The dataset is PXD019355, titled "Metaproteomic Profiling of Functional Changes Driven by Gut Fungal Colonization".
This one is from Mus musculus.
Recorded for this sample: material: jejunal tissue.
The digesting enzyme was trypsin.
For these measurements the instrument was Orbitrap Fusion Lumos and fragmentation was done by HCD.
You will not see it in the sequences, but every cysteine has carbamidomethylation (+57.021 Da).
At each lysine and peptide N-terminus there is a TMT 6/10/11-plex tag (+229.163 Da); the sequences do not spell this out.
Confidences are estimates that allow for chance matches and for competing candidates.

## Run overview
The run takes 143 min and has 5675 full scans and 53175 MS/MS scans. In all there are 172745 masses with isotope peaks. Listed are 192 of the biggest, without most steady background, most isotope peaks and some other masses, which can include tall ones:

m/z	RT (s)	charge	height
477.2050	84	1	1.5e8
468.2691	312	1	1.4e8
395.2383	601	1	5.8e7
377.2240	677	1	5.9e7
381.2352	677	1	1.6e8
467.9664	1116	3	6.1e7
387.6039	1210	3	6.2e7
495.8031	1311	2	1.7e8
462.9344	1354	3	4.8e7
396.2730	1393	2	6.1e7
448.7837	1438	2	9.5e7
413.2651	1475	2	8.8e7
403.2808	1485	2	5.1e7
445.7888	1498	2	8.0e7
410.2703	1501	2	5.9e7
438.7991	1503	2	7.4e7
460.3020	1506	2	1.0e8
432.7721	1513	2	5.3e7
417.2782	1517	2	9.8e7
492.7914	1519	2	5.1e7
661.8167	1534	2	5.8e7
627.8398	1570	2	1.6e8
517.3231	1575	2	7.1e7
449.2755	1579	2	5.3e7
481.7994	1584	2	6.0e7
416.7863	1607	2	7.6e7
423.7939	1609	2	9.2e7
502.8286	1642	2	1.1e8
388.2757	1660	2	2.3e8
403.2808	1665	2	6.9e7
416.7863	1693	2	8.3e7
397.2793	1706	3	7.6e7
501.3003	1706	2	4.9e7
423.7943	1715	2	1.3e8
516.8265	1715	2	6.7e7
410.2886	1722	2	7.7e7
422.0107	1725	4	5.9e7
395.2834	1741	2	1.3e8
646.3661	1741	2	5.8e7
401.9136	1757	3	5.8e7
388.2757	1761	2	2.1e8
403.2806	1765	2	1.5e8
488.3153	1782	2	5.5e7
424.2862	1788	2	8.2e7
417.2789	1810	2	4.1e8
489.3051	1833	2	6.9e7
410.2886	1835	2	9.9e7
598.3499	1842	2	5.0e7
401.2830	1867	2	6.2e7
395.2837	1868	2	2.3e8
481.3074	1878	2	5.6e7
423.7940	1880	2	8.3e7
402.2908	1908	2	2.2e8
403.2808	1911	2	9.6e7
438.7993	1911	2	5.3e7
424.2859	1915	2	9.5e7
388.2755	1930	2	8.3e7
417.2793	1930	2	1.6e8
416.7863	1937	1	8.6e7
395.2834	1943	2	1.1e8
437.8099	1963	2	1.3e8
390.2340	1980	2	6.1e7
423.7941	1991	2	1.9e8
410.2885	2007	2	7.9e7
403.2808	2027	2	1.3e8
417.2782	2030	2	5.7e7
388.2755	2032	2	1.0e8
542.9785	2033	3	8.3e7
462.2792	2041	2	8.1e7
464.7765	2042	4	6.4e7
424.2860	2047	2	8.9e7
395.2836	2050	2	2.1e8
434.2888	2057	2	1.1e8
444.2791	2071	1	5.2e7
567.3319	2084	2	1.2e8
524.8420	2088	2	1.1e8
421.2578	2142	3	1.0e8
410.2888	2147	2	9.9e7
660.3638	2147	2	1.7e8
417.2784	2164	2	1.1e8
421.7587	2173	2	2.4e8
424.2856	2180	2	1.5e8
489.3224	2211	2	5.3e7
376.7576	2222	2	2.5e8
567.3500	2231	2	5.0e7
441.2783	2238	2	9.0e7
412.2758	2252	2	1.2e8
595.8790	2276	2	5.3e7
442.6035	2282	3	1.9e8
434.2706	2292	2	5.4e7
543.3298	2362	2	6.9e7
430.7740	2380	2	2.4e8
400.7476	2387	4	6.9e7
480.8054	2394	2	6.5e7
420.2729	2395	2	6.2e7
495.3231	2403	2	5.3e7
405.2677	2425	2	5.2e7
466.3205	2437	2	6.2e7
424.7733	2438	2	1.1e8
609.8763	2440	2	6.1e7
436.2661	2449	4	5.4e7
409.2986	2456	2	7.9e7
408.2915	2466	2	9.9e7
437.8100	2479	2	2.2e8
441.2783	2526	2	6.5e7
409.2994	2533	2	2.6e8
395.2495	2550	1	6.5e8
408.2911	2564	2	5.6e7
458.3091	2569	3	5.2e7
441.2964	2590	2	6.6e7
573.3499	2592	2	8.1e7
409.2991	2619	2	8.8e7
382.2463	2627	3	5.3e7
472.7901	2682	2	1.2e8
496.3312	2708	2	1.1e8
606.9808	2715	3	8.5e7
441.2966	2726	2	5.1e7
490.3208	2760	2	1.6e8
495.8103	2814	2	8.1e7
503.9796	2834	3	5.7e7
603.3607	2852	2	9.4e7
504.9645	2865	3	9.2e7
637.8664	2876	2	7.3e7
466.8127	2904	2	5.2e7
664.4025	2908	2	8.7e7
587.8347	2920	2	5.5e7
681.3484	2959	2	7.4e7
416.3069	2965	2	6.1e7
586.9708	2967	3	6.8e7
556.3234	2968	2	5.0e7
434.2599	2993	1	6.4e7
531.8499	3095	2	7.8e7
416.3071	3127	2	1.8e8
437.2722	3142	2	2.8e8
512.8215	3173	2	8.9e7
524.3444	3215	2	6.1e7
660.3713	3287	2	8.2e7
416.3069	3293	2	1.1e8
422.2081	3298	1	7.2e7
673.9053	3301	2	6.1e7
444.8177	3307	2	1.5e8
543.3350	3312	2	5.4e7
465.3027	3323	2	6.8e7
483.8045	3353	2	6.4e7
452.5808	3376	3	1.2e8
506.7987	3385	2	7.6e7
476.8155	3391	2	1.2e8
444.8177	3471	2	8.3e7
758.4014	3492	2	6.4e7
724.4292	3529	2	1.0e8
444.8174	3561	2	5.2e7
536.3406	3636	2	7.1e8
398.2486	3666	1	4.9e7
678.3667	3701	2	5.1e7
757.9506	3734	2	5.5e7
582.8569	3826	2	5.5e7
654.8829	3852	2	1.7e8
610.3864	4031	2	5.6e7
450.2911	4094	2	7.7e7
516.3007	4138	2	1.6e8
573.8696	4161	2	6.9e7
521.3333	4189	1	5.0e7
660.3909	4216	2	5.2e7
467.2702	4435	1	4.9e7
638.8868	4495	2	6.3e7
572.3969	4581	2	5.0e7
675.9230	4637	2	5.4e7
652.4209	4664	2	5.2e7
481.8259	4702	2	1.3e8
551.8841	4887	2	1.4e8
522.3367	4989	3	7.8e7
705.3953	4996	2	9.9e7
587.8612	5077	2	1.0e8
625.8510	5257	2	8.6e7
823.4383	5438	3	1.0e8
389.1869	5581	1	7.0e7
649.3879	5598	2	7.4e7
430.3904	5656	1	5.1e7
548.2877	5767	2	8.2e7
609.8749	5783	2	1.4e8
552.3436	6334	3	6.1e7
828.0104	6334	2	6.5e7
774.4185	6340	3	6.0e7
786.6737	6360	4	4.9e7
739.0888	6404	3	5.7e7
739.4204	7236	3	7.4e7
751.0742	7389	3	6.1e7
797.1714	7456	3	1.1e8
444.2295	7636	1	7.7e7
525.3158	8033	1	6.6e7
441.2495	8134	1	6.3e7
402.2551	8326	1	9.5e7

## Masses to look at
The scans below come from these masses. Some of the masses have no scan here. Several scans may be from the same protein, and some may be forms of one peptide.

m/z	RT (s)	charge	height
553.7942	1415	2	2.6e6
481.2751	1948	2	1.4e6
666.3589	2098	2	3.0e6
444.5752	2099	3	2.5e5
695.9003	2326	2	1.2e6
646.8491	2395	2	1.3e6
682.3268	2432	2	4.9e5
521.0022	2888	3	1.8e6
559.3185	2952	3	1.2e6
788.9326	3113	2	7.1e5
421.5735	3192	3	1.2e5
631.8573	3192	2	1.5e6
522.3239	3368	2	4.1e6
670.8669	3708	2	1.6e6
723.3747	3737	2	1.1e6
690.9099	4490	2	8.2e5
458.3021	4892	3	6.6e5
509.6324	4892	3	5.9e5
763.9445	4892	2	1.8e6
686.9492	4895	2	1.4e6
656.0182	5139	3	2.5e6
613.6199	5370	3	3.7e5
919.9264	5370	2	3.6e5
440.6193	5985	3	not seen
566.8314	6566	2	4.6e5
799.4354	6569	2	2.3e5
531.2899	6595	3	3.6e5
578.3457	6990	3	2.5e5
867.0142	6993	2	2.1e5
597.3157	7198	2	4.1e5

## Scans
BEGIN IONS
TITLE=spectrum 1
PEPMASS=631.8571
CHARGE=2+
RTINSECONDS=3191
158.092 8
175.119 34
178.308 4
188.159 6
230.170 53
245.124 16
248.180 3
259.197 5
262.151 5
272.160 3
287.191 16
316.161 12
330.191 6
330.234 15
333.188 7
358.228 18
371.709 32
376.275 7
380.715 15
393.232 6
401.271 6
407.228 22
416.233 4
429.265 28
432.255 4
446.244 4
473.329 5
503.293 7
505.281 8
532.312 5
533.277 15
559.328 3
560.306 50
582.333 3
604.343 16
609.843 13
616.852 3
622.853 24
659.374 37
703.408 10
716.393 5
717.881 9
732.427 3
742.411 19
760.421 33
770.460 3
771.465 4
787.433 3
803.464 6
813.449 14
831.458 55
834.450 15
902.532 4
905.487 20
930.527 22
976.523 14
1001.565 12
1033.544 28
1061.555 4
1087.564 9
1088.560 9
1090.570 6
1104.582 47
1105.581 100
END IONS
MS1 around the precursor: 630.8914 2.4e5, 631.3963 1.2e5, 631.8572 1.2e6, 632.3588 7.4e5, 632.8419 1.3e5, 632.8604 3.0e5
Possible sequences:
1. GAAMVTAVASR [very high]
From: Hexokinase HKDC1 (Hkdc1, Q91W97)
Labelled peaks: [(158.092, "y1-NH3"), (175.119, "y1"), (230.170, "intact tag"), (245.124, "y2-NH3"), (259.197, "a1"), (262.151, "y2"), (272.160, "internal VTA"), (287.191, "b1"), (316.161, "y3-NH3"), (330.234, "a2"), (333.188, "y3"), (358.228, "b2"), (401.271, "a3"), (429.265, "b3"), (432.255, "y4"), (503.293, "y5"), (532.312, "a4"), (560.306, "b4"), (604.343, "y6"), (622.853, "parent-H2O^2+"), (659.374, "b5"), (703.408, "y7"), (732.427, "a6"), (742.411, "b6-H2O"), (760.421, "b6"), (803.464, "a7"), (813.449, "b7-H2O"), (831.458, "b7"), (834.450, "y8"), (902.532, "a8"), (905.487, "y9"), (930.527, "b8"), (976.523, "y10"), (1001.565, "b9")]

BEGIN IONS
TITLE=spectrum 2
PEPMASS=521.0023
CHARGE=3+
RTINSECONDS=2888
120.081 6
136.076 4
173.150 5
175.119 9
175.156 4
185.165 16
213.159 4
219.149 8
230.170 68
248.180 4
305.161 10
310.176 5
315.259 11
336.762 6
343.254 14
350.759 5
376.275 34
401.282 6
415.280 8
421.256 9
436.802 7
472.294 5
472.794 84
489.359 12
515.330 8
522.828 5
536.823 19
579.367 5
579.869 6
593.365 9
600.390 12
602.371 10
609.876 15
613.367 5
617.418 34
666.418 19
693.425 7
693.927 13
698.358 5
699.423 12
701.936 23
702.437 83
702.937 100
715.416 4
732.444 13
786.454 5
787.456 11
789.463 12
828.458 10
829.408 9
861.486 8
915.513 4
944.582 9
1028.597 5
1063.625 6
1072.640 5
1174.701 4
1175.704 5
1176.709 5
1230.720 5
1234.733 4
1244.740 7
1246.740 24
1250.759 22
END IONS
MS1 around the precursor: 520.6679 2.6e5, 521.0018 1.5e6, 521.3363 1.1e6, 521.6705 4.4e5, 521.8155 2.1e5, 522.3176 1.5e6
Possible sequences:
1. LKEDQIK [very high]
From: Hexokinase HKDC1 (Hkdc1, Q91W97)
Labelled peaks: [(230.170, "intact tag"), (315.259, "a1"), (343.254, "b1"), (350.759, "b2^2+"), (376.275, "y1"), (415.280, "b3^2+"), (472.794, "b4^2+"), (489.359, "y2"), (515.330, "parent-NH3^3+"), (536.823, "b5^2+"), (593.365, "b6^2+"), (600.390, "y3-NH3"), (609.876, "y6^2+"), (617.418, "y3"), (715.416, "y4-NH3"), (732.444, "y4"), (861.486, "y5"), (944.582, "b4"), (1072.640, "b5")]

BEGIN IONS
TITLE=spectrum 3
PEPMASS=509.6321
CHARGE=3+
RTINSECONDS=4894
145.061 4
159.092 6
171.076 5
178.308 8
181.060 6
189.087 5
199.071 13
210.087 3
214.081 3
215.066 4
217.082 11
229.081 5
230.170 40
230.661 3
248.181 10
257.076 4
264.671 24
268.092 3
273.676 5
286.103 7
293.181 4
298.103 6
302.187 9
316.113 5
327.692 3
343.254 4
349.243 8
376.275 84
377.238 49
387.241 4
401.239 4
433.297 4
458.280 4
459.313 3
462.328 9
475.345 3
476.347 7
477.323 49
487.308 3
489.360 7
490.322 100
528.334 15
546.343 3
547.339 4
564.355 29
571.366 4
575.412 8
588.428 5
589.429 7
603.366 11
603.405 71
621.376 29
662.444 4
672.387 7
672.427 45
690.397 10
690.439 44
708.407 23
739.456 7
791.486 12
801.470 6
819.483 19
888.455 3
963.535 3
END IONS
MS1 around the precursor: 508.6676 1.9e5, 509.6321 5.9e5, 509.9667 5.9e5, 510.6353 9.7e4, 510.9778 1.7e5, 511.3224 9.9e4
Possible sequences:
1. FLLSESGSTK [very high]
From: Hexokinase HKDC1 (Hkdc1, Q91W97)
Labelled peaks: [(145.061, "internal SG"), (171.076, "internal ST-H2O"), (189.087, "internal ST"), (199.071, "internal SE-H2O"), (217.082, "internal SE"), (230.170, "intact tag"), (273.676, "y3-H2O^2+"), (302.187, "y4-H2O^2+"), (349.243, "a1"), (376.275, "y1"), (377.238, "b1"), (459.313, "y2-H2O"), (462.328, "a2"), (477.323, "y2"), (490.322, "b2"), (546.343, "y3-H2O"), (564.355, "y3"), (575.412, "a3"), (603.366, "y4-H2O"), (603.405, "b3"), (621.376, "y4"), (662.444, "a4"), (672.427, "b4-H2O"), (690.397, "y5-H2O"), (690.439, "b4"), (708.407, "y5"), (791.486, "a5"), (801.470, "b5-H2O"), (819.483, "b5"), (963.535, "b7")]

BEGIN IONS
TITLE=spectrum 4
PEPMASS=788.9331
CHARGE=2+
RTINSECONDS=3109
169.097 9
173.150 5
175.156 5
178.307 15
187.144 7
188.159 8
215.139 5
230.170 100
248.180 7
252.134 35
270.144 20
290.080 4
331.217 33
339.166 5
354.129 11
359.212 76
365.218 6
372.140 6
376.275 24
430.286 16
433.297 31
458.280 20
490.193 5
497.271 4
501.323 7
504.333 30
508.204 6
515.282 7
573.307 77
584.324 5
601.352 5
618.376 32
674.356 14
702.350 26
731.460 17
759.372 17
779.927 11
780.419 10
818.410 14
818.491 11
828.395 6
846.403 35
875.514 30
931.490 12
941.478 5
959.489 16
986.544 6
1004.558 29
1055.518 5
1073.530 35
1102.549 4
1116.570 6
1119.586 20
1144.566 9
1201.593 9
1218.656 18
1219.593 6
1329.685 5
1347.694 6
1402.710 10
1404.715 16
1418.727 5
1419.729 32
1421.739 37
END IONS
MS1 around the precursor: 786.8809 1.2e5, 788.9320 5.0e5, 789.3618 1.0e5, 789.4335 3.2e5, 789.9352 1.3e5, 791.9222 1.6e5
Possible sequences:
1. EVDEGSLNAGK [very high]
From: Hexokinase HKDC1 (Hkdc1, Q91W97)
Labelled peaks: [(230.170, "intact tag"), (331.217, "a1"), (359.212, "b1"), (376.275, "y1"), (430.286, "a2"), (433.297, "y2"), (458.280, "b2"), (504.333, "y3"), (573.307, "b3"), (601.352, "y4-NH3"), (618.376, "y4"), (674.356, "a4"), (702.350, "b4"), (731.460, "y5"), (759.372, "b5"), (779.927, "parent-H2O^2+"), (780.419, "parent-NH3^2+"), (818.410, "a6"), (818.491, "y6"), (828.395, "b6-H2O"), (846.403, "b6"), (875.514, "y7"), (931.490, "a7"), (941.478, "b7-H2O"), (959.489, "b7"), (986.544, "y8-H2O"), (1004.558, "y8"), (1055.518, "b8-H2O"), (1073.530, "b8"), (1102.549, "y9-NH3"), (1116.570, "a9"), (1119.586, "y9"), (1144.566, "b9"), (1201.593, "b10"), (1218.656, "y10")]

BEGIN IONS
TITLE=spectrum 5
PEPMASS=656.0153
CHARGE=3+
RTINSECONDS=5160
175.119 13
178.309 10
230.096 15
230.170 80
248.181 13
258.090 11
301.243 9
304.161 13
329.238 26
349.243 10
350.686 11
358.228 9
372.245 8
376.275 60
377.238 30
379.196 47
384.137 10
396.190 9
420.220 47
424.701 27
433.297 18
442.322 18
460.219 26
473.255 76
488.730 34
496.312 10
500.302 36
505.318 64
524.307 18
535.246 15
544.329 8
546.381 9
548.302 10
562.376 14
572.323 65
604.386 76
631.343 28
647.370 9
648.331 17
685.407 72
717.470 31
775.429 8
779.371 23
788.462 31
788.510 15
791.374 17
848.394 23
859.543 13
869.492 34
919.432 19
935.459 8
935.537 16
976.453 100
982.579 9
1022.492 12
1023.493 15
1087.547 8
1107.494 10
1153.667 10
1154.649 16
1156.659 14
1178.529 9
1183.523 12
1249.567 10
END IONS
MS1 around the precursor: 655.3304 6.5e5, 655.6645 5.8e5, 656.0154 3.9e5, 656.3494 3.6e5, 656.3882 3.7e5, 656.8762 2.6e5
Possible sequences:
1. AAQMCGAGMAAIVEK [very high]
From: Hexokinase HKDC1 (Hkdc1, Q91W97)
Labelled peaks: [(230.170, "intact tag"), (372.245, "b2"), (376.275, "y1"), (500.302, "b3"), (505.318, "y2"), (524.307, "y8^2+"), (604.386, "y3"), (631.343, "b4"), (717.470, "y4"), (788.510, "y5"), (791.374, "b5"), (848.394, "b6"), (859.543, "y6"), (919.432, "b7"), (976.453, "b8"), (1107.494, "b9"), (1178.529, "b10"), (1249.567, "b11")]
Probable co-eluting peptide: QDVLPCSGVMLDGTSR (3+), giving y1 175.119, y4 420.220, b2 473.255, y5 535.246, b3 572.323, y6 648.331, b4 685.407, y7 779.371, y9 935.459, y10 1022.492

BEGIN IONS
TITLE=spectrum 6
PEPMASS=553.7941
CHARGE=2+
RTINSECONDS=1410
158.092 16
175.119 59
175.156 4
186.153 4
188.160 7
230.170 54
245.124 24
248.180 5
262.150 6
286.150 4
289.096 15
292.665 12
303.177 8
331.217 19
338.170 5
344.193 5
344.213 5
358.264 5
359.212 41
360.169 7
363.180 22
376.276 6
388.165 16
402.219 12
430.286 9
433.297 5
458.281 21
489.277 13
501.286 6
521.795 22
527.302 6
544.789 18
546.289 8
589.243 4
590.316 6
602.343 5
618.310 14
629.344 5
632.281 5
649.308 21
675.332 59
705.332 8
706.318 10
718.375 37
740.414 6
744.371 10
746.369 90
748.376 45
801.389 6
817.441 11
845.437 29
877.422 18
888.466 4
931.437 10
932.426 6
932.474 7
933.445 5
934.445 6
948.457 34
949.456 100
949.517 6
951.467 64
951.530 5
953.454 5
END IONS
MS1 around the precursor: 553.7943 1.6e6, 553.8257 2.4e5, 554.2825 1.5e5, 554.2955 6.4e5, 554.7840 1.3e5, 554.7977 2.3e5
Possible sequences:
1. EVCGAVSR [very high]
From: Hexokinase HKDC1 (Hkdc1, Q91W97)
Labelled peaks: [(158.092, "y1-NH3"), (175.119, "y1"), (230.170, "intact tag"), (245.124, "y2-NH3"), (262.150, "y2"), (289.096, "internal CGA"), (331.217, "a1"), (344.193, "y3-NH3"), (359.212, "b1"), (388.165, "internal VCGA"), (430.286, "a2"), (458.281, "b2"), (489.277, "y5"), (544.789, "parent-H2O^2+"), (590.316, "a3"), (618.310, "b3"), (632.281, "y6-NH3"), (649.308, "y6"), (675.332, "b4"), (718.375, "a5"), (746.369, "b5"), (748.376, "y7"), (817.441, "a6"), (845.437, "b6"), (932.474, "b7")]

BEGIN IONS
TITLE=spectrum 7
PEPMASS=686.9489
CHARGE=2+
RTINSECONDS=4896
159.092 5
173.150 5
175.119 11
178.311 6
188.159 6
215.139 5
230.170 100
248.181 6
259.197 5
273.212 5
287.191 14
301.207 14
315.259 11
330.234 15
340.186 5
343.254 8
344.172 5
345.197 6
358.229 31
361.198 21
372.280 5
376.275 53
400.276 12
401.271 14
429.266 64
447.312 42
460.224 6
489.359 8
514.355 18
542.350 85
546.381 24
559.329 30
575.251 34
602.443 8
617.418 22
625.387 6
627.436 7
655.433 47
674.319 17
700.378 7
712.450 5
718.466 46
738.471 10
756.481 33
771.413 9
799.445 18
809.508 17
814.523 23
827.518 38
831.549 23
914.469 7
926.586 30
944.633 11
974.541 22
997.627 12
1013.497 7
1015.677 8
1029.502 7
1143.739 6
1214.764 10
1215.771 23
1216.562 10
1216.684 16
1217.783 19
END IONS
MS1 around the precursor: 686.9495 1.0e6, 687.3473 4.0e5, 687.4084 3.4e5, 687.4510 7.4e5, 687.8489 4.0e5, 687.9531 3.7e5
Possible sequences:
1. GAALITAVAK [very high]
From: Hexokinase HKDC1 (Hkdc1, Q91W97)
Labelled peaks: [(215.139, "internal IT"), (230.170, "intact tag"), (259.197, "a1"), (287.191, "b1"), (330.234, "a2"), (358.229, "b2"), (376.275, "y1"), (401.271, "a3"), (429.266, "b3"), (447.312, "y2"), (514.355, "a4"), (542.350, "b4"), (546.381, "y3"), (617.418, "y4"), (627.436, "a5"), (655.433, "b5"), (718.466, "y5"), (738.471, "b6-H2O"), (756.481, "b6"), (809.508, "b7-H2O"), (814.523, "y6-NH3"), (827.518, "b7"), (831.549, "y6"), (926.586, "b8"), (944.633, "y7"), (997.627, "b9"), (1015.677, "y8")]
Probable co-eluting peptide: DDDVPLEWR (2+), giving y1 175.119, y2 361.198, b2 460.224, b3 575.251, b4 674.319, y5 700.378, y6 799.445, y7 914.469, b7 1013.497, y8 1029.502

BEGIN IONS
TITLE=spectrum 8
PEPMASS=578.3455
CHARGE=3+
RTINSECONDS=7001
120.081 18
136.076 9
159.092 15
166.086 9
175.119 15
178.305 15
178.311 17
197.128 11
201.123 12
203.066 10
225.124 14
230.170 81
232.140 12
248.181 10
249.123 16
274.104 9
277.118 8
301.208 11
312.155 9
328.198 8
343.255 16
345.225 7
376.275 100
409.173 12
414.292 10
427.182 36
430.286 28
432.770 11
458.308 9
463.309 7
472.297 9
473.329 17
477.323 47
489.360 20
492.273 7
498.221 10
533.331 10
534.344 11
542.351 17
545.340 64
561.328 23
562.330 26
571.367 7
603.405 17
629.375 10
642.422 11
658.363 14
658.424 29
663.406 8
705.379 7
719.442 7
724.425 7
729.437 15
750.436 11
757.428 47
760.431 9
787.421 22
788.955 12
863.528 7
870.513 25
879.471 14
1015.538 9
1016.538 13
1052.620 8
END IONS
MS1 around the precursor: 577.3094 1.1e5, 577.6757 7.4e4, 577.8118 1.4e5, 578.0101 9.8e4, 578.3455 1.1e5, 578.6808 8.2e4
Possible sequences:
1. LEEGVLLSWTK [very high]
From: Hexokinase HKDC1 (Hkdc1, Q91W97)
Labelled peaks: [(159.092, "imm W"), (230.170, "intact tag"), (343.255, "b1"), (376.275, "y1"), (472.297, "b2"), (477.323, "y2"), (658.363, "b4"), (663.406, "y3"), (729.437, "a5"), (750.436, "y4"), (757.428, "b5"), (863.528, "y5"), (870.513, "b6"), (1052.620, "b8-H2O")]

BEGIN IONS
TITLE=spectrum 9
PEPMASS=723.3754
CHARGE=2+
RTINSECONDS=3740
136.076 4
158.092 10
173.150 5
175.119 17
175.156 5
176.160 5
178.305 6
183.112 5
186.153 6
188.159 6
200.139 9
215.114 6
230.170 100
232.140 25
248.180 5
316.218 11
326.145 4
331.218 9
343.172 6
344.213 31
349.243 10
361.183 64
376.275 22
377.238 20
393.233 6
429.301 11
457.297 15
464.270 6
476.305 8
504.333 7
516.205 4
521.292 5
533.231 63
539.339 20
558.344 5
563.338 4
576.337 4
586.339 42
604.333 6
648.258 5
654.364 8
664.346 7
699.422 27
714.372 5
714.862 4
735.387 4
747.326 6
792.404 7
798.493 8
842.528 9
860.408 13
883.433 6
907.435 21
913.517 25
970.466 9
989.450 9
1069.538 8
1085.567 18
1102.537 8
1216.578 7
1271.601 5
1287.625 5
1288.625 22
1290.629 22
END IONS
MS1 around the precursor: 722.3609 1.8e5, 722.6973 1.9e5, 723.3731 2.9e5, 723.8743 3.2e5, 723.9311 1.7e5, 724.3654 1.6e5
Possible sequences:
1. NIELVDGDEGR [very high]
From: Hexokinase HKDC1 (Hkdc1, Q91W97)
Labelled peaks: [(158.092, "y1-NH3"), (175.119, "y1"), (215.114, "y2-NH3"), (230.170, "intact tag"), (232.140, "y2"), (316.218, "a1"), (343.172, "y3-H2O"), (344.213, "b1"), (361.183, "y3"), (429.301, "a2"), (457.297, "b2"), (516.205, "y5-NH3"), (533.231, "y5"), (558.344, "a3"), (586.339, "b3"), (648.258, "y6"), (699.422, "b4"), (714.372, "parent-H2O^2+"), (714.862, "parent-NH3^2+"), (747.326, "y7"), (798.493, "b5"), (860.408, "y8"), (913.517, "b6"), (989.450, "y9"), (1085.567, "b8"), (1102.537, "y10")]

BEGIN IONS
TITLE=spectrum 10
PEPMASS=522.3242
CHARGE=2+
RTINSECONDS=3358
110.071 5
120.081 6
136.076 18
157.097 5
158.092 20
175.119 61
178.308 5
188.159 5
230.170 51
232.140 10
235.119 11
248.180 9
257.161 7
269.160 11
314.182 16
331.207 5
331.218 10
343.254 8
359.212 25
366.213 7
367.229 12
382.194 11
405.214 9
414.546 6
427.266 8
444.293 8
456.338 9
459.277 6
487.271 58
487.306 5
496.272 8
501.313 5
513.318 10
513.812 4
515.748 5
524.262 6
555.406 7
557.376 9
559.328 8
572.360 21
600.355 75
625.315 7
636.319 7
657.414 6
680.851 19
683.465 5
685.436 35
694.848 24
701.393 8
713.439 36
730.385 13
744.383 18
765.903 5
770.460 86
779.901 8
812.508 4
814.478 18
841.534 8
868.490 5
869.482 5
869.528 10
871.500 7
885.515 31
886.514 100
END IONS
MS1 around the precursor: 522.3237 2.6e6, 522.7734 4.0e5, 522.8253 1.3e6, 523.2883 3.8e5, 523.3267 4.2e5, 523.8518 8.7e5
Possible sequences:
1. EQLLGVR [high]
From: Hexokinase HKDC1 (Hkdc1, Q91W97)
Labelled peaks: [(157.097, "internal GV"), (158.092, "y1-NH3"), (175.119, "y1"), (230.170, "intact tag"), (257.161, "y2-NH3"), (314.182, "y3-NH3"), (331.207, "y3"), (331.218, "a1"), (359.212, "b1"), (427.266, "y4-NH3"), (444.293, "y4"), (459.277, "a2"), (487.271, "b2"), (513.318, "parent-H2O^2+"), (513.812, "parent-NH3^2+"), (557.376, "y5"), (572.360, "a3"), (600.355, "b3"), (685.436, "y6"), (713.439, "b4"), (770.460, "b5"), (841.534, "a6"), (869.528, "b6")]

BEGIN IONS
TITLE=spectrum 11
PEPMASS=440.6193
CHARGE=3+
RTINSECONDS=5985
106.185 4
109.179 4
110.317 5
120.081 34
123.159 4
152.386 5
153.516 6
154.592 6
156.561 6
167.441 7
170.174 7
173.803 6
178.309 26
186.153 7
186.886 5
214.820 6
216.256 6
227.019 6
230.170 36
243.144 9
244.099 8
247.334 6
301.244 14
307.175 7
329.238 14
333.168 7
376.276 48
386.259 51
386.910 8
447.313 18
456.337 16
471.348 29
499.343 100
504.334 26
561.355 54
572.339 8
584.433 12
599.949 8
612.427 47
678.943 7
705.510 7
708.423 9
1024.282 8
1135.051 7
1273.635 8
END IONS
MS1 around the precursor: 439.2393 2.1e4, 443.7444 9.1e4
Possible sequences:
1. VGLLFGGAK [very high]
From: Hexokinase HKDC1 (Hkdc1, Q91W97)
Labelled peaks: [(120.081, "imm F"), (230.170, "intact tag"), (301.244, "a1"), (329.238, "b1"), (376.276, "y1"), (386.259, "b2"), (447.313, "y2"), (471.348, "a3"), (499.343, "b3"), (504.334, "y3"), (561.355, "y4"), (584.433, "a4"), (612.427, "b4"), (708.423, "y5")]

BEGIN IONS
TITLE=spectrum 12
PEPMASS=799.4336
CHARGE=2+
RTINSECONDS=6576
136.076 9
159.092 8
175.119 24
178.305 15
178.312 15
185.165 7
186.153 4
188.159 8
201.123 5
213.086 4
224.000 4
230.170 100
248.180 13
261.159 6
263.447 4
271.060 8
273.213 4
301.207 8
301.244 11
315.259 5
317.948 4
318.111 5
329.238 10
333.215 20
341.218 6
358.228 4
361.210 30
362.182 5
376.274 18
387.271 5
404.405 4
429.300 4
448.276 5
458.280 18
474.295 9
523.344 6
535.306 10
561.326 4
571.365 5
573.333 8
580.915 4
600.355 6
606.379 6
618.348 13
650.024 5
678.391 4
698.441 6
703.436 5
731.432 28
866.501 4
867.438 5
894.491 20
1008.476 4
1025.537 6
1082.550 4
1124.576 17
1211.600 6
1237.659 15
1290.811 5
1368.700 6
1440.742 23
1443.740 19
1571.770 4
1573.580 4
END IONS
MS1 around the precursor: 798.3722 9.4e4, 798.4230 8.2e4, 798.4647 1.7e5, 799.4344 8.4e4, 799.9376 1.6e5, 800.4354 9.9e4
Possible sequences:
1. MISGLYMGELVR [very high]
From: Hexokinase HKDC1 (Hkdc1, Q91W97)
Labelled peaks: [(136.076, "imm Y"), (175.119, "y1"), (230.170, "intact tag"), (318.111, "internal MGE"), (333.215, "a1"), (361.210, "b1"), (387.271, "y3"), (474.295, "b2"), (561.326, "b3"), (573.333, "y5"), (618.348, "b4"), (703.436, "a5"), (731.432, "b5"), (866.501, "a6"), (867.438, "y7"), (894.491, "b6"), (1025.537, "b7"), (1082.550, "b8"), (1124.576, "y10"), (1211.600, "b9"), (1237.659, "y11")]

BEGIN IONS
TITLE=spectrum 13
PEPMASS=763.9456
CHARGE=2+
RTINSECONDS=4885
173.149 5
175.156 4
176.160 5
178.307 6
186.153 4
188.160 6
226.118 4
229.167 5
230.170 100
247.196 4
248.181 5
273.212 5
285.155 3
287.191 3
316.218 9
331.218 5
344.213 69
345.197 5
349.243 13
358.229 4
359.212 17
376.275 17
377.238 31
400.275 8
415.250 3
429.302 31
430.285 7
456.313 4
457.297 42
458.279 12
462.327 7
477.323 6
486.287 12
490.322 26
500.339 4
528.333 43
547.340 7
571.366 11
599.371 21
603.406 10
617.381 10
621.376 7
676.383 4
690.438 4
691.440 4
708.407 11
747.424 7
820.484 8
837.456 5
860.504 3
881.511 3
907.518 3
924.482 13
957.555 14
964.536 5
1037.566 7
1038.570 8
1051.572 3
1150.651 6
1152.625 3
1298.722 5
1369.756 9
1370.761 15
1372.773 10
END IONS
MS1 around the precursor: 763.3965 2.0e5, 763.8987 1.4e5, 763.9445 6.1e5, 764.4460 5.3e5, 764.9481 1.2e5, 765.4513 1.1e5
Same neutral mass as scan 3, in a different charge state and at about the same time. The peaks in common include that scan's b1, b2, b3, b4, y1, y2, y4 and y5.
Possible sequences:
1. FLLSESGSTK [very high]
From: Hexokinase HKDC1 (Hkdc1, Q91W97)
Labelled peaks: [(230.170, "intact tag"), (349.243, "a1"), (376.275, "y1"), (377.238, "b1"), (462.327, "a2"), (477.323, "y2"), (490.322, "b2"), (603.406, "b3"), (621.376, "y4"), (690.438, "b4"), (708.407, "y5"), (837.456, "y6"), (924.482, "y7"), (1037.566, "y8"), (1038.570, "y8 isotope"), (1150.651, "y9")]

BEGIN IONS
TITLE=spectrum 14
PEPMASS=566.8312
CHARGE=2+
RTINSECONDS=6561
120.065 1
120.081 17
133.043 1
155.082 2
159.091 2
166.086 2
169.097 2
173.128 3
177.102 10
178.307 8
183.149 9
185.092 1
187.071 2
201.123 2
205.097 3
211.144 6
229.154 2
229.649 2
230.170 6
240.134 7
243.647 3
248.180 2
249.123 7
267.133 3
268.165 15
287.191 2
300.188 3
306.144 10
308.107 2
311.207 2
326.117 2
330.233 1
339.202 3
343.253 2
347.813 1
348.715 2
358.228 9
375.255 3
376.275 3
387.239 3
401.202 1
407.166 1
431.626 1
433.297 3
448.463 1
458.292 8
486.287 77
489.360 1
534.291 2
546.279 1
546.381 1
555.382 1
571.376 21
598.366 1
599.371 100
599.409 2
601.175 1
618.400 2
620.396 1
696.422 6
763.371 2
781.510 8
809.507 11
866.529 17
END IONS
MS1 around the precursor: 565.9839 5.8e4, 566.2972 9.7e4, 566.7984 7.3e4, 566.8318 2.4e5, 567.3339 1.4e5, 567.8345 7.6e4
Possible sequences:
1. GAQLPLGFT [very high]
From: Hexokinase HKDC1 (Hkdc1, Q91W97)
Labelled peaks: [(120.065, "y1"), (120.081, "imm F"), (177.102, "internal GF-CO"), (183.149, "internal LP-CO"), (205.097, "internal GF"), (211.144, "internal LP"), (230.170, "intact tag"), (249.123, "y2-H2O"), (267.133, "y2"), (268.165, "internal PLG"), (287.191, "b1"), (306.144, "y3-H2O"), (330.233, "a2"), (339.202, "internal QLP"), (358.228, "b2"), (458.292, "a3"), (486.287, "b3"), (534.291, "y5"), (571.376, "a4"), (599.371, "b4"), (696.422, "b5"), (781.510, "a6"), (809.507, "b6"), (866.529, "b7")]

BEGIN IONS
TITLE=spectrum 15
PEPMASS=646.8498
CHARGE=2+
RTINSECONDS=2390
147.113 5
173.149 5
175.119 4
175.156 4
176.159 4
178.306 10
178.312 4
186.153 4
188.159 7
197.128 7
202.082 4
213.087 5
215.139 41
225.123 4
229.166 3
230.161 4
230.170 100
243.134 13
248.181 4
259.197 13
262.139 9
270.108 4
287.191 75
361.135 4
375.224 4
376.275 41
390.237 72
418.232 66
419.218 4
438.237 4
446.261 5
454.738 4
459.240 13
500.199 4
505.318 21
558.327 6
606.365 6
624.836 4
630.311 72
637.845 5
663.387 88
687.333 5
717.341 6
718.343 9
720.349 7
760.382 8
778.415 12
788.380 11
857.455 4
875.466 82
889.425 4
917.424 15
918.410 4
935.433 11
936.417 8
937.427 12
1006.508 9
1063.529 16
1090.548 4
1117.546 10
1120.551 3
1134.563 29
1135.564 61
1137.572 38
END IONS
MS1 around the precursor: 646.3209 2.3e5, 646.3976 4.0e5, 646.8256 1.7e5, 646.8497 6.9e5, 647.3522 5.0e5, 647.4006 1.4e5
Possible sequences:
1. GMPDGTEK [very high]
From: Hexokinase HKDC1 (Hkdc1, Q91W97)
Labelled peaks: [(213.087, "internal PD"), (230.170, "intact tag"), (259.197, "a1"), (270.108, "internal PDG"), (287.191, "b1"), (376.275, "y1"), (390.237, "a2"), (418.232, "b2"), (438.237, "y6^2+"), (500.199, "internal PDGTE"), (505.318, "y2"), (606.365, "y3"), (630.311, "b4"), (637.845, "parent-H2O^2+"), (663.387, "y4"), (687.333, "b5"), (760.382, "a6"), (778.415, "y5"), (788.380, "b6"), (857.455, "y6-H2O"), (875.466, "y6"), (889.425, "a7"), (917.424, "b7"), (1006.508, "y7")]

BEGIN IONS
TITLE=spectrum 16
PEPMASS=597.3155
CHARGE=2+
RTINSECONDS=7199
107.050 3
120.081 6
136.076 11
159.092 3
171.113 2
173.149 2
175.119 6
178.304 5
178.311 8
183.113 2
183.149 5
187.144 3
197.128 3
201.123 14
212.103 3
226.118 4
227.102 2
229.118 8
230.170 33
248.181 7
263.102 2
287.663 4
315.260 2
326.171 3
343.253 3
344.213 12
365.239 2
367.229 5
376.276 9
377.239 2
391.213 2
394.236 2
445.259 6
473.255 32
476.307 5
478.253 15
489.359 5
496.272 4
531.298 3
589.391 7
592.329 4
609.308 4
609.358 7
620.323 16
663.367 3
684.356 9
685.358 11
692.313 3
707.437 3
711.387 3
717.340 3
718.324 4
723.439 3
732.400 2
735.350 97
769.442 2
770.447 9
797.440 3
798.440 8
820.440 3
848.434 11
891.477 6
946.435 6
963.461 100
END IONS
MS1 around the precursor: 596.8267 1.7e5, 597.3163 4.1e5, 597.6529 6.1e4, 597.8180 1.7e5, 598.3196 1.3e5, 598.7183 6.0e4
Possible sequences:
1. NEFDLDIV [very high]
From: Hexokinase HKDC1 (Hkdc1, Q91W97)
Labelled peaks: [(120.081, "imm F"), (201.123, "internal DL-CO"), (229.118, "internal DL"), (230.170, "intact tag"), (263.102, "internal FD"), (344.213, "b1"), (445.259, "a2"), (473.255, "b2"), (592.329, "a3"), (620.323, "b3"), (717.340, "b4-H2O"), (718.324, "b4-NH3"), (735.350, "b4"), (820.440, "a5"), (848.434, "b5"), (946.435, "b6-NH3"), (963.461, "b6")]

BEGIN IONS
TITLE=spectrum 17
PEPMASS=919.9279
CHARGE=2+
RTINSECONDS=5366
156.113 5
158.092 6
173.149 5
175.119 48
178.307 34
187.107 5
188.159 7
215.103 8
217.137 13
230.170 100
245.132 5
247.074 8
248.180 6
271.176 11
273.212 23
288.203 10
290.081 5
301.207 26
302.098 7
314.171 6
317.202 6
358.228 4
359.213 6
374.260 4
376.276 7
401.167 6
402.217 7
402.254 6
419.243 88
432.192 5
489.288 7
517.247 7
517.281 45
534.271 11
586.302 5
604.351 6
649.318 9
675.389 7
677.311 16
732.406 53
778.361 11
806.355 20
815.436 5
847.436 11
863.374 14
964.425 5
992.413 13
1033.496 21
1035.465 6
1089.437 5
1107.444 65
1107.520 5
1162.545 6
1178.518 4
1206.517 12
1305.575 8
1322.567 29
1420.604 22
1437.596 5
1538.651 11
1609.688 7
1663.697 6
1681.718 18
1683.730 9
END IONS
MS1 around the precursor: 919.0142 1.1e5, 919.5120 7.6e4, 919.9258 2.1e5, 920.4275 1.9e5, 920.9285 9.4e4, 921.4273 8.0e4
Possible sequences:
1. ATDCEGEDVVDMLR [very high]
From: Hexokinase HKDC1 (Hkdc1, Q91W97)
Labelled peaks: [(158.092, "y1-NH3"), (175.119, "y1"), (187.107, "internal DV-CO"), (215.103, "internal DV"), (217.137, "internal ML-CO"), (230.170, "intact tag"), (245.132, "internal ML"), (247.074, "internal DM"), (271.176, "y2-NH3"), (273.212, "a1"), (288.203, "y2"), (290.081, "internal CE"), (301.207, "b1"), (302.098, "internal GED"), (314.171, "internal DVV"), (374.260, "a2"), (401.167, "internal GEDV"), (402.217, "y3-NH3"), (402.254, "b2"), (419.243, "y3"), (489.288, "a3"), (517.247, "y9^2+"), (517.281, "b3"), (534.271, "y4"), (649.318, "a4"), (677.311, "b4"), (732.406, "y6"), (778.361, "a5"), (806.355, "b5"), (847.436, "y7"), (863.374, "b6"), (964.425, "a7"), (992.413, "b7"), (1033.496, "y9"), (1089.437, "b8-H2O"), (1107.444, "b8"), (1162.545, "y10"), (1178.518, "a9"), (1206.517, "b9"), (1305.575, "b10"), (1322.567, "y11"), (1420.604, "b11"), (1437.596, "y12"), (1538.651, "y13")]

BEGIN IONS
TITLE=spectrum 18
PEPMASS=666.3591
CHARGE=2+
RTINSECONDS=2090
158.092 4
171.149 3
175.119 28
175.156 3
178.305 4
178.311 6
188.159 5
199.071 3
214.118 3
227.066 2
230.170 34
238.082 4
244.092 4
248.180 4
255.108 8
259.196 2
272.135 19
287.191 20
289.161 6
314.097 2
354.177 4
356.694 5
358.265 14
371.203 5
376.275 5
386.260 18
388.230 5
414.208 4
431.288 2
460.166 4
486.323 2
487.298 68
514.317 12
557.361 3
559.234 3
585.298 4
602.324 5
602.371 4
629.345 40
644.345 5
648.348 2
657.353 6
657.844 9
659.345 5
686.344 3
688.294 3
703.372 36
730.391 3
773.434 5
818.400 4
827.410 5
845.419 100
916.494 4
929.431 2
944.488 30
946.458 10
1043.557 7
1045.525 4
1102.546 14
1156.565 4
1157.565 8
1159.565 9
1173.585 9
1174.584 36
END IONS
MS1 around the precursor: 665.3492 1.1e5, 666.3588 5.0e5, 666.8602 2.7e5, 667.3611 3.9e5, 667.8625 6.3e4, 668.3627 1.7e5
Possible sequences:
1. GVQDTDVVNR [very high]
From: Hexokinase HKDC1 (Hkdc1, Q91W97)
Labelled peaks: [(158.092, "y1-NH3"), (175.119, "y1"), (214.118, "internal VN"), (230.170, "intact tag"), (244.092, "internal QD"), (259.196, "a1"), (272.135, "y2-NH3"), (287.191, "b1"), (289.161, "y2"), (358.265, "a2"), (371.203, "y3-NH3"), (386.260, "b2"), (388.230, "y3"), (460.166, "internal QDTD"), (486.323, "a3"), (487.298, "y4"), (514.317, "b3"), (585.298, "y5-NH3"), (602.324, "y5"), (629.345, "b4"), (657.353, "parent-H2O^2+"), (657.844, "parent-NH3^2+"), (686.344, "y6-NH3"), (703.372, "y6"), (730.391, "b5"), (818.400, "y7"), (827.410, "b6-H2O"), (845.419, "b6"), (916.494, "a7"), (929.431, "y8-NH3"), (944.488, "b7"), (946.458, "y8"), (1043.557, "b8"), (1045.525, "y9")]

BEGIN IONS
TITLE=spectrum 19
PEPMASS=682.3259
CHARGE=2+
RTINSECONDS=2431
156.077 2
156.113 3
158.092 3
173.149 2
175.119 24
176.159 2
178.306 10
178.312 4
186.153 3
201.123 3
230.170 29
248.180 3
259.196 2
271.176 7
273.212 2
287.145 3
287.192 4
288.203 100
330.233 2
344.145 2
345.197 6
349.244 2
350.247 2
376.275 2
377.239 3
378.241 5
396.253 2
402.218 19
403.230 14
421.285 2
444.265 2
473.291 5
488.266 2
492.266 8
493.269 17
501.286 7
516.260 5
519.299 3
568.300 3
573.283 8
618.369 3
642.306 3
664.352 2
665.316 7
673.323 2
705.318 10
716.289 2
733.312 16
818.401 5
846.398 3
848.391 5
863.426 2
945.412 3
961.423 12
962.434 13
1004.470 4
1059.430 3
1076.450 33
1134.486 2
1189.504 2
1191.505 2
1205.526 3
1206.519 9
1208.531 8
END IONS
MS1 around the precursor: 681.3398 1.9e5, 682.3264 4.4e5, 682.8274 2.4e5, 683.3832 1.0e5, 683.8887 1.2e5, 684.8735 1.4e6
Possible sequences:
1. GDNGCIDDIR [very high]
From: Hexokinase HKDC1 (Hkdc1, Q91W97) (or a close relative)
Labelled peaks: [(158.092, "y1-NH3"), (175.119, "y1"), (230.170, "intact tag"), (259.196, "a1"), (271.176, "y2-NH3"), (287.192, "b1"), (288.203, "y2"), (344.145, "internal IDD"), (402.218, "b2"), (403.230, "y3"), (488.266, "a3"), (516.260, "b3"), (573.283, "b4"), (673.323, "parent-H2O^2+"), (705.318, "a5"), (716.289, "b5-NH3"), (733.312, "b5"), (818.401, "a6"), (846.398, "b6"), (848.391, "y7"), (945.412, "y8-NH3"), (961.423, "b7"), (962.434, "y8"), (1059.430, "b8-NH3"), (1076.450, "b8")]

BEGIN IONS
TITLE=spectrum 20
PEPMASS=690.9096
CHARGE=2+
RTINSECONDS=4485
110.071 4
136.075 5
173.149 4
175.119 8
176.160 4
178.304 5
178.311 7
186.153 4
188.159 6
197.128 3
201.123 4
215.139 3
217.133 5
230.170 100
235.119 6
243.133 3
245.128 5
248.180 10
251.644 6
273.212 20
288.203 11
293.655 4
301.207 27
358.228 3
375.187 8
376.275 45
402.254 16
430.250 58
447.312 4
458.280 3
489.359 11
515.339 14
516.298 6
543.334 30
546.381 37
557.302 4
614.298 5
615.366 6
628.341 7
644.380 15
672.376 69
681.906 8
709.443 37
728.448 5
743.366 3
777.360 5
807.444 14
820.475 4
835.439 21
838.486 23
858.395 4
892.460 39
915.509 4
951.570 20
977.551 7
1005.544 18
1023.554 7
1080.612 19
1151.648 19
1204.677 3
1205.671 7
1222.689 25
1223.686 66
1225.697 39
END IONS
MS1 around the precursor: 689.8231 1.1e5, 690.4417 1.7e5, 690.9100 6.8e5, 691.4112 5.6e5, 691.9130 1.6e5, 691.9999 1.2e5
Possible sequences:
1. AELEYGLK [very high]
From: Hexokinase HKDC1 (Hkdc1, Q91W97)
Labelled peaks: [(136.075, "imm Y"), (215.139, "internal EL-CO"), (230.170, "intact tag"), (243.133, "internal EL"), (273.212, "a1"), (301.207, "b1"), (376.275, "y1"), (402.254, "a2"), (430.250, "b2"), (489.359, "y2"), (515.339, "a3"), (543.334, "b3"), (546.381, "y3"), (644.380, "a4"), (672.376, "b4"), (681.906, "parent-H2O^2+"), (709.443, "y4"), (807.444, "a5"), (820.475, "y5-H2O"), (835.439, "b5"), (838.486, "y5"), (892.460, "b6"), (951.570, "y6"), (977.551, "a7"), (1005.544, "b7"), (1080.612, "y7")]

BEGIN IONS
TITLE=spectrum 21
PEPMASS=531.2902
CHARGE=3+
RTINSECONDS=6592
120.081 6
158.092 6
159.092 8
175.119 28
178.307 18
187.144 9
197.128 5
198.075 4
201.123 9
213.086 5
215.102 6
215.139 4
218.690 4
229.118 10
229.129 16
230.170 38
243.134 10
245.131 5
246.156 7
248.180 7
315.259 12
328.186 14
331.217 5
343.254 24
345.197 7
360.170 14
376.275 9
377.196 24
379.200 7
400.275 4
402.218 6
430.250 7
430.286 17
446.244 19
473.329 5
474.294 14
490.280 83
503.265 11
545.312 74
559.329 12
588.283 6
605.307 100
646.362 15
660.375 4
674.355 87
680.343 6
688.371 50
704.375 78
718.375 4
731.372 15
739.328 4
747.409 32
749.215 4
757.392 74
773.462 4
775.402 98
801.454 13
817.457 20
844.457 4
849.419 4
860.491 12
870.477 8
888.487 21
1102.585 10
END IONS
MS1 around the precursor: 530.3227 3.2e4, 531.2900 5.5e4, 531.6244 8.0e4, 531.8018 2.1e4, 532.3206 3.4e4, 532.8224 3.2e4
Possible sequences:
1. LSDETLVDIMAR [very high]
From: Hexokinase HKDC1 (Hkdc1, Q91W97)
Labelled peaks: [(158.092, "y1-NH3"), (175.119, "y1"), (187.144, "internal TL-CO"), (197.128, "internal TL-H2O"), (201.123, "internal DI-CO"), (215.102, "internal VD"), (215.139, "internal TL"), (229.118, "internal DI"), (229.129, "y2-NH3"), (230.170, "intact tag"), (245.131, "internal IM"), (246.156, "y2"), (315.259, "a1"), (328.186, "internal LVD"), (343.254, "b1"), (360.170, "y3-NH3"), (377.196, "y3"), (430.286, "b2"), (490.280, "y4"), (545.312, "b3"), (588.283, "y5-NH3"), (605.307, "y5"), (646.362, "a4"), (674.355, "b4"), (704.375, "y6"), (747.409, "a5"), (757.392, "b5-H2O"), (775.402, "b5"), (817.457, "y7"), (860.491, "a6"), (870.477, "b6-H2O"), (888.487, "b6"), (1102.585, "b8")]

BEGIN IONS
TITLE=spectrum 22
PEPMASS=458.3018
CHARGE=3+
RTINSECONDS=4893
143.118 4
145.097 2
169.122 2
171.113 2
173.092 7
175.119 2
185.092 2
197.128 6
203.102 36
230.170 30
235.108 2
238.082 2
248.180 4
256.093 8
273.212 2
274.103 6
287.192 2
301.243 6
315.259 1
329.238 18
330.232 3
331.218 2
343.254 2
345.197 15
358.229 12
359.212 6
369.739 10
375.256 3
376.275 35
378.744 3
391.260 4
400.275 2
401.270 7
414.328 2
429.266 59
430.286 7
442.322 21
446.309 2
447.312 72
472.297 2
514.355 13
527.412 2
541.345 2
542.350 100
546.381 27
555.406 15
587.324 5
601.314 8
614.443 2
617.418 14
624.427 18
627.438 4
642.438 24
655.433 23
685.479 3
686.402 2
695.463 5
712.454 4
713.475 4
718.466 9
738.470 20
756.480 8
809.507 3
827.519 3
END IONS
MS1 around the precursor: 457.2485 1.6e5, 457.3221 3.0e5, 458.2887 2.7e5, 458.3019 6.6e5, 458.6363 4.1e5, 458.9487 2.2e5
The same neutral mass as scan 7, in a different charge state and at about the same time. Shared peaks include scan 7's b5, b6, b7, y1, y2, y3, y4 and y5.
Possible sequences:
1. GAALITAVAK [very high]
From: Hexokinase HKDC1 (Hkdc1, Q91W97)
Labelled peaks: [(143.118, "internal AV-CO"), (145.097, "internal TA-CO"), (171.113, "internal AV"), (173.092, "internal TA"), (230.170, "intact tag"), (287.192, "b1"), (330.232, "a2"), (358.229, "b2"), (376.275, "y1"), (401.270, "a3"), (429.266, "b3"), (430.286, "y2-NH3"), (447.312, "y2"), (514.355, "a4"), (542.350, "b4"), (546.381, "y3"), (617.418, "y4"), (627.438, "a5"), (655.433, "b5"), (718.466, "y5"), (738.470, "b6-H2O"), (756.480, "b6"), (809.507, "b7-H2O"), (827.519, "b7")]

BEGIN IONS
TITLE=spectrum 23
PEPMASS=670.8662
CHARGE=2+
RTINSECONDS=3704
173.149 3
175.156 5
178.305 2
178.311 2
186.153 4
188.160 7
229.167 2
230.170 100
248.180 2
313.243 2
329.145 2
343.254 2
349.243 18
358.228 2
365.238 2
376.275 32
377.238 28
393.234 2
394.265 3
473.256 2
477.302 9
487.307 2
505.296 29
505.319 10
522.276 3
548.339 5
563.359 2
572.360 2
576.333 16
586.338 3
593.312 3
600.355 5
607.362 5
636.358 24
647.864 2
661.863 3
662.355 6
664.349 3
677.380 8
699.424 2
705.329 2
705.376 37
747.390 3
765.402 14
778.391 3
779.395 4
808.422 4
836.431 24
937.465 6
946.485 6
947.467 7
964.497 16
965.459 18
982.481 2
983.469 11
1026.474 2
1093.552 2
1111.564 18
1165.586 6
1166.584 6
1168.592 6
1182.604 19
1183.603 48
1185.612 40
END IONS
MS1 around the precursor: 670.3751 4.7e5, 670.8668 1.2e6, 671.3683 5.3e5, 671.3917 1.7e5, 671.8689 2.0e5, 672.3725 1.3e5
Possible sequences:
1. FQAEMEK [very high]
From: Hexokinase HKDC1 (Hkdc1, Q91W97)
Labelled peaks: [(230.170, "intact tag"), (329.145, "internal QAE"), (349.243, "a1"), (376.275, "y1"), (377.238, "b1"), (477.302, "a2"), (487.307, "y2-H2O"), (505.296, "b2"), (505.319, "y2"), (548.339, "a3"), (576.333, "b3"), (636.358, "y3"), (661.863, "parent-H2O^2+"), (662.355, "parent-NH3^2+"), (677.380, "a4"), (705.376, "b4"), (747.390, "y4-H2O"), (765.402, "y4"), (937.465, "a6"), (946.485, "y6-H2O"), (964.497, "y6"), (965.459, "b6")]

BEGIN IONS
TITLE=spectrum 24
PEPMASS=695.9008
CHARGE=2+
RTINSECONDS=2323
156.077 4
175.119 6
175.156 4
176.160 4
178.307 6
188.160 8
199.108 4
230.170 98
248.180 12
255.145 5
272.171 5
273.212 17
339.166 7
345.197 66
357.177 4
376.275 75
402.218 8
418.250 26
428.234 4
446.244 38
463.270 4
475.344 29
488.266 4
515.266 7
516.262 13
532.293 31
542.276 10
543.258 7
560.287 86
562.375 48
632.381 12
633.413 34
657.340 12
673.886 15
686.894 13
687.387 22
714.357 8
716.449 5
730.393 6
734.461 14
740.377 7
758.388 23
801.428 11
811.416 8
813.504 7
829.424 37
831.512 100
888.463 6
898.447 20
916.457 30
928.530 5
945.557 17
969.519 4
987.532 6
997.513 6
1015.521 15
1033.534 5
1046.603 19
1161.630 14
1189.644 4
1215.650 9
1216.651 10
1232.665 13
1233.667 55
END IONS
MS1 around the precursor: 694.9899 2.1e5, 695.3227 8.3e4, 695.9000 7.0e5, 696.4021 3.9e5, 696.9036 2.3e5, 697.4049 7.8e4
Possible sequences:
1. DTNPTASVK [very high]
From: Hexokinase HKDC1 (Hkdc1, Q91W97)
Labelled peaks: [(199.108, "internal PT"), (230.170, "intact tag"), (345.197, "b1"), (357.177, "internal PTAS"), (376.275, "y1"), (418.250, "a2"), (428.234, "b2-H2O"), (446.244, "b2"), (475.344, "y2"), (532.293, "a3"), (542.276, "b3-H2O"), (543.258, "b3-NH3"), (560.287, "b3"), (562.375, "y3"), (633.413, "y4"), (657.340, "b4"), (686.894, "parent-H2O^2+"), (687.387, "parent-NH3^2+"), (716.449, "y5-H2O"), (730.393, "a5"), (734.461, "y5"), (740.377, "b5-H2O"), (758.388, "b5"), (801.428, "a6"), (811.416, "b6-H2O"), (813.504, "y6-H2O"), (829.424, "b6"), (831.512, "y6"), (888.463, "a7"), (898.447, "b7-H2O"), (916.457, "b7"), (928.530, "y7-NH3"), (945.557, "y7"), (987.532, "a8"), (997.513, "b8-H2O"), (1015.521, "b8"), (1046.603, "y8")]

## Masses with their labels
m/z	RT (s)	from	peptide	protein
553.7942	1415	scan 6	EVCGAVSR	Hkdc1
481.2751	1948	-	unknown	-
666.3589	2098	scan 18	GVQDTDVVNR	Hkdc1
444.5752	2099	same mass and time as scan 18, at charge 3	GVQDTDVVNR	Hkdc1
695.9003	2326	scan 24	DTNPTASVK	Hkdc1
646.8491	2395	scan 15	GMPDGTEK	Hkdc1
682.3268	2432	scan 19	GDNGCIDDIR	Hkdc1 (or a close relative)
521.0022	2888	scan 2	LKEDQIK	Hkdc1
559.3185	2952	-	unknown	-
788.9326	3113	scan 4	EVDEGSLNAGK	Hkdc1
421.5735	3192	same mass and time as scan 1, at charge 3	GAAMVTAVASR	Hkdc1
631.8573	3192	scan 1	GAAMVTAVASR	Hkdc1
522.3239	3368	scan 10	EQLLGVR	Hkdc1
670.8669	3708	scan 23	FQAEMEK	Hkdc1
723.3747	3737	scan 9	NIELVDGDEGR	Hkdc1
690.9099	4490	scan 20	AELEYGLK	Hkdc1
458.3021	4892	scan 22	GAALITAVAK	Hkdc1
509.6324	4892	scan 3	FLLSESGSTK	Hkdc1
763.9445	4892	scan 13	FLLSESGSTK	Hkdc1
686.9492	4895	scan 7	GAALITAVAK	Hkdc1
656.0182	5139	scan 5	AAQMCGAGMAAIVEK	Hkdc1
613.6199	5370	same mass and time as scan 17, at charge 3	ATDCEGEDVVDMLR	Hkdc1
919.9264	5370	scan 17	ATDCEGEDVVDMLR	Hkdc1
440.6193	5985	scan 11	VGLLFGGAK	Hkdc1
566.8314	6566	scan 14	GAQLPLGFT	Hkdc1
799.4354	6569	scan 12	MISGLYMGELVR	Hkdc1
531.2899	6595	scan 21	LSDETLVDIMAR	Hkdc1
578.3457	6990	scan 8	LEEGVLLSWTK	Hkdc1
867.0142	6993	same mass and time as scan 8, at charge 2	LEEGVLLSWTK	Hkdc1
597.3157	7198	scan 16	NEFDLDIV	Hkdc1

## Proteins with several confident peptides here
- Scans 1, 2, 3, 4, 5, 6, 7, 8, 9, 10, 11, 12, 13, 14, 15, 16, 17, 18, 19, 20, 21, 22, 23 and 24: 22 peptides of Hexokinase HKDC1 (Hkdc1, Q91W97). These scans cover residues 14-20, 31-49, 54-62, 163-173, 179-188, 296-307, 316-324, 442-462, 482-488, 493-500, 518-525, 590-598, 622-635, 642-649, 689-699, 710-719, 725-735, 818-825, 827-841 and 897-906 of its 915 residues. 1 of the peptides could also come from a close relative.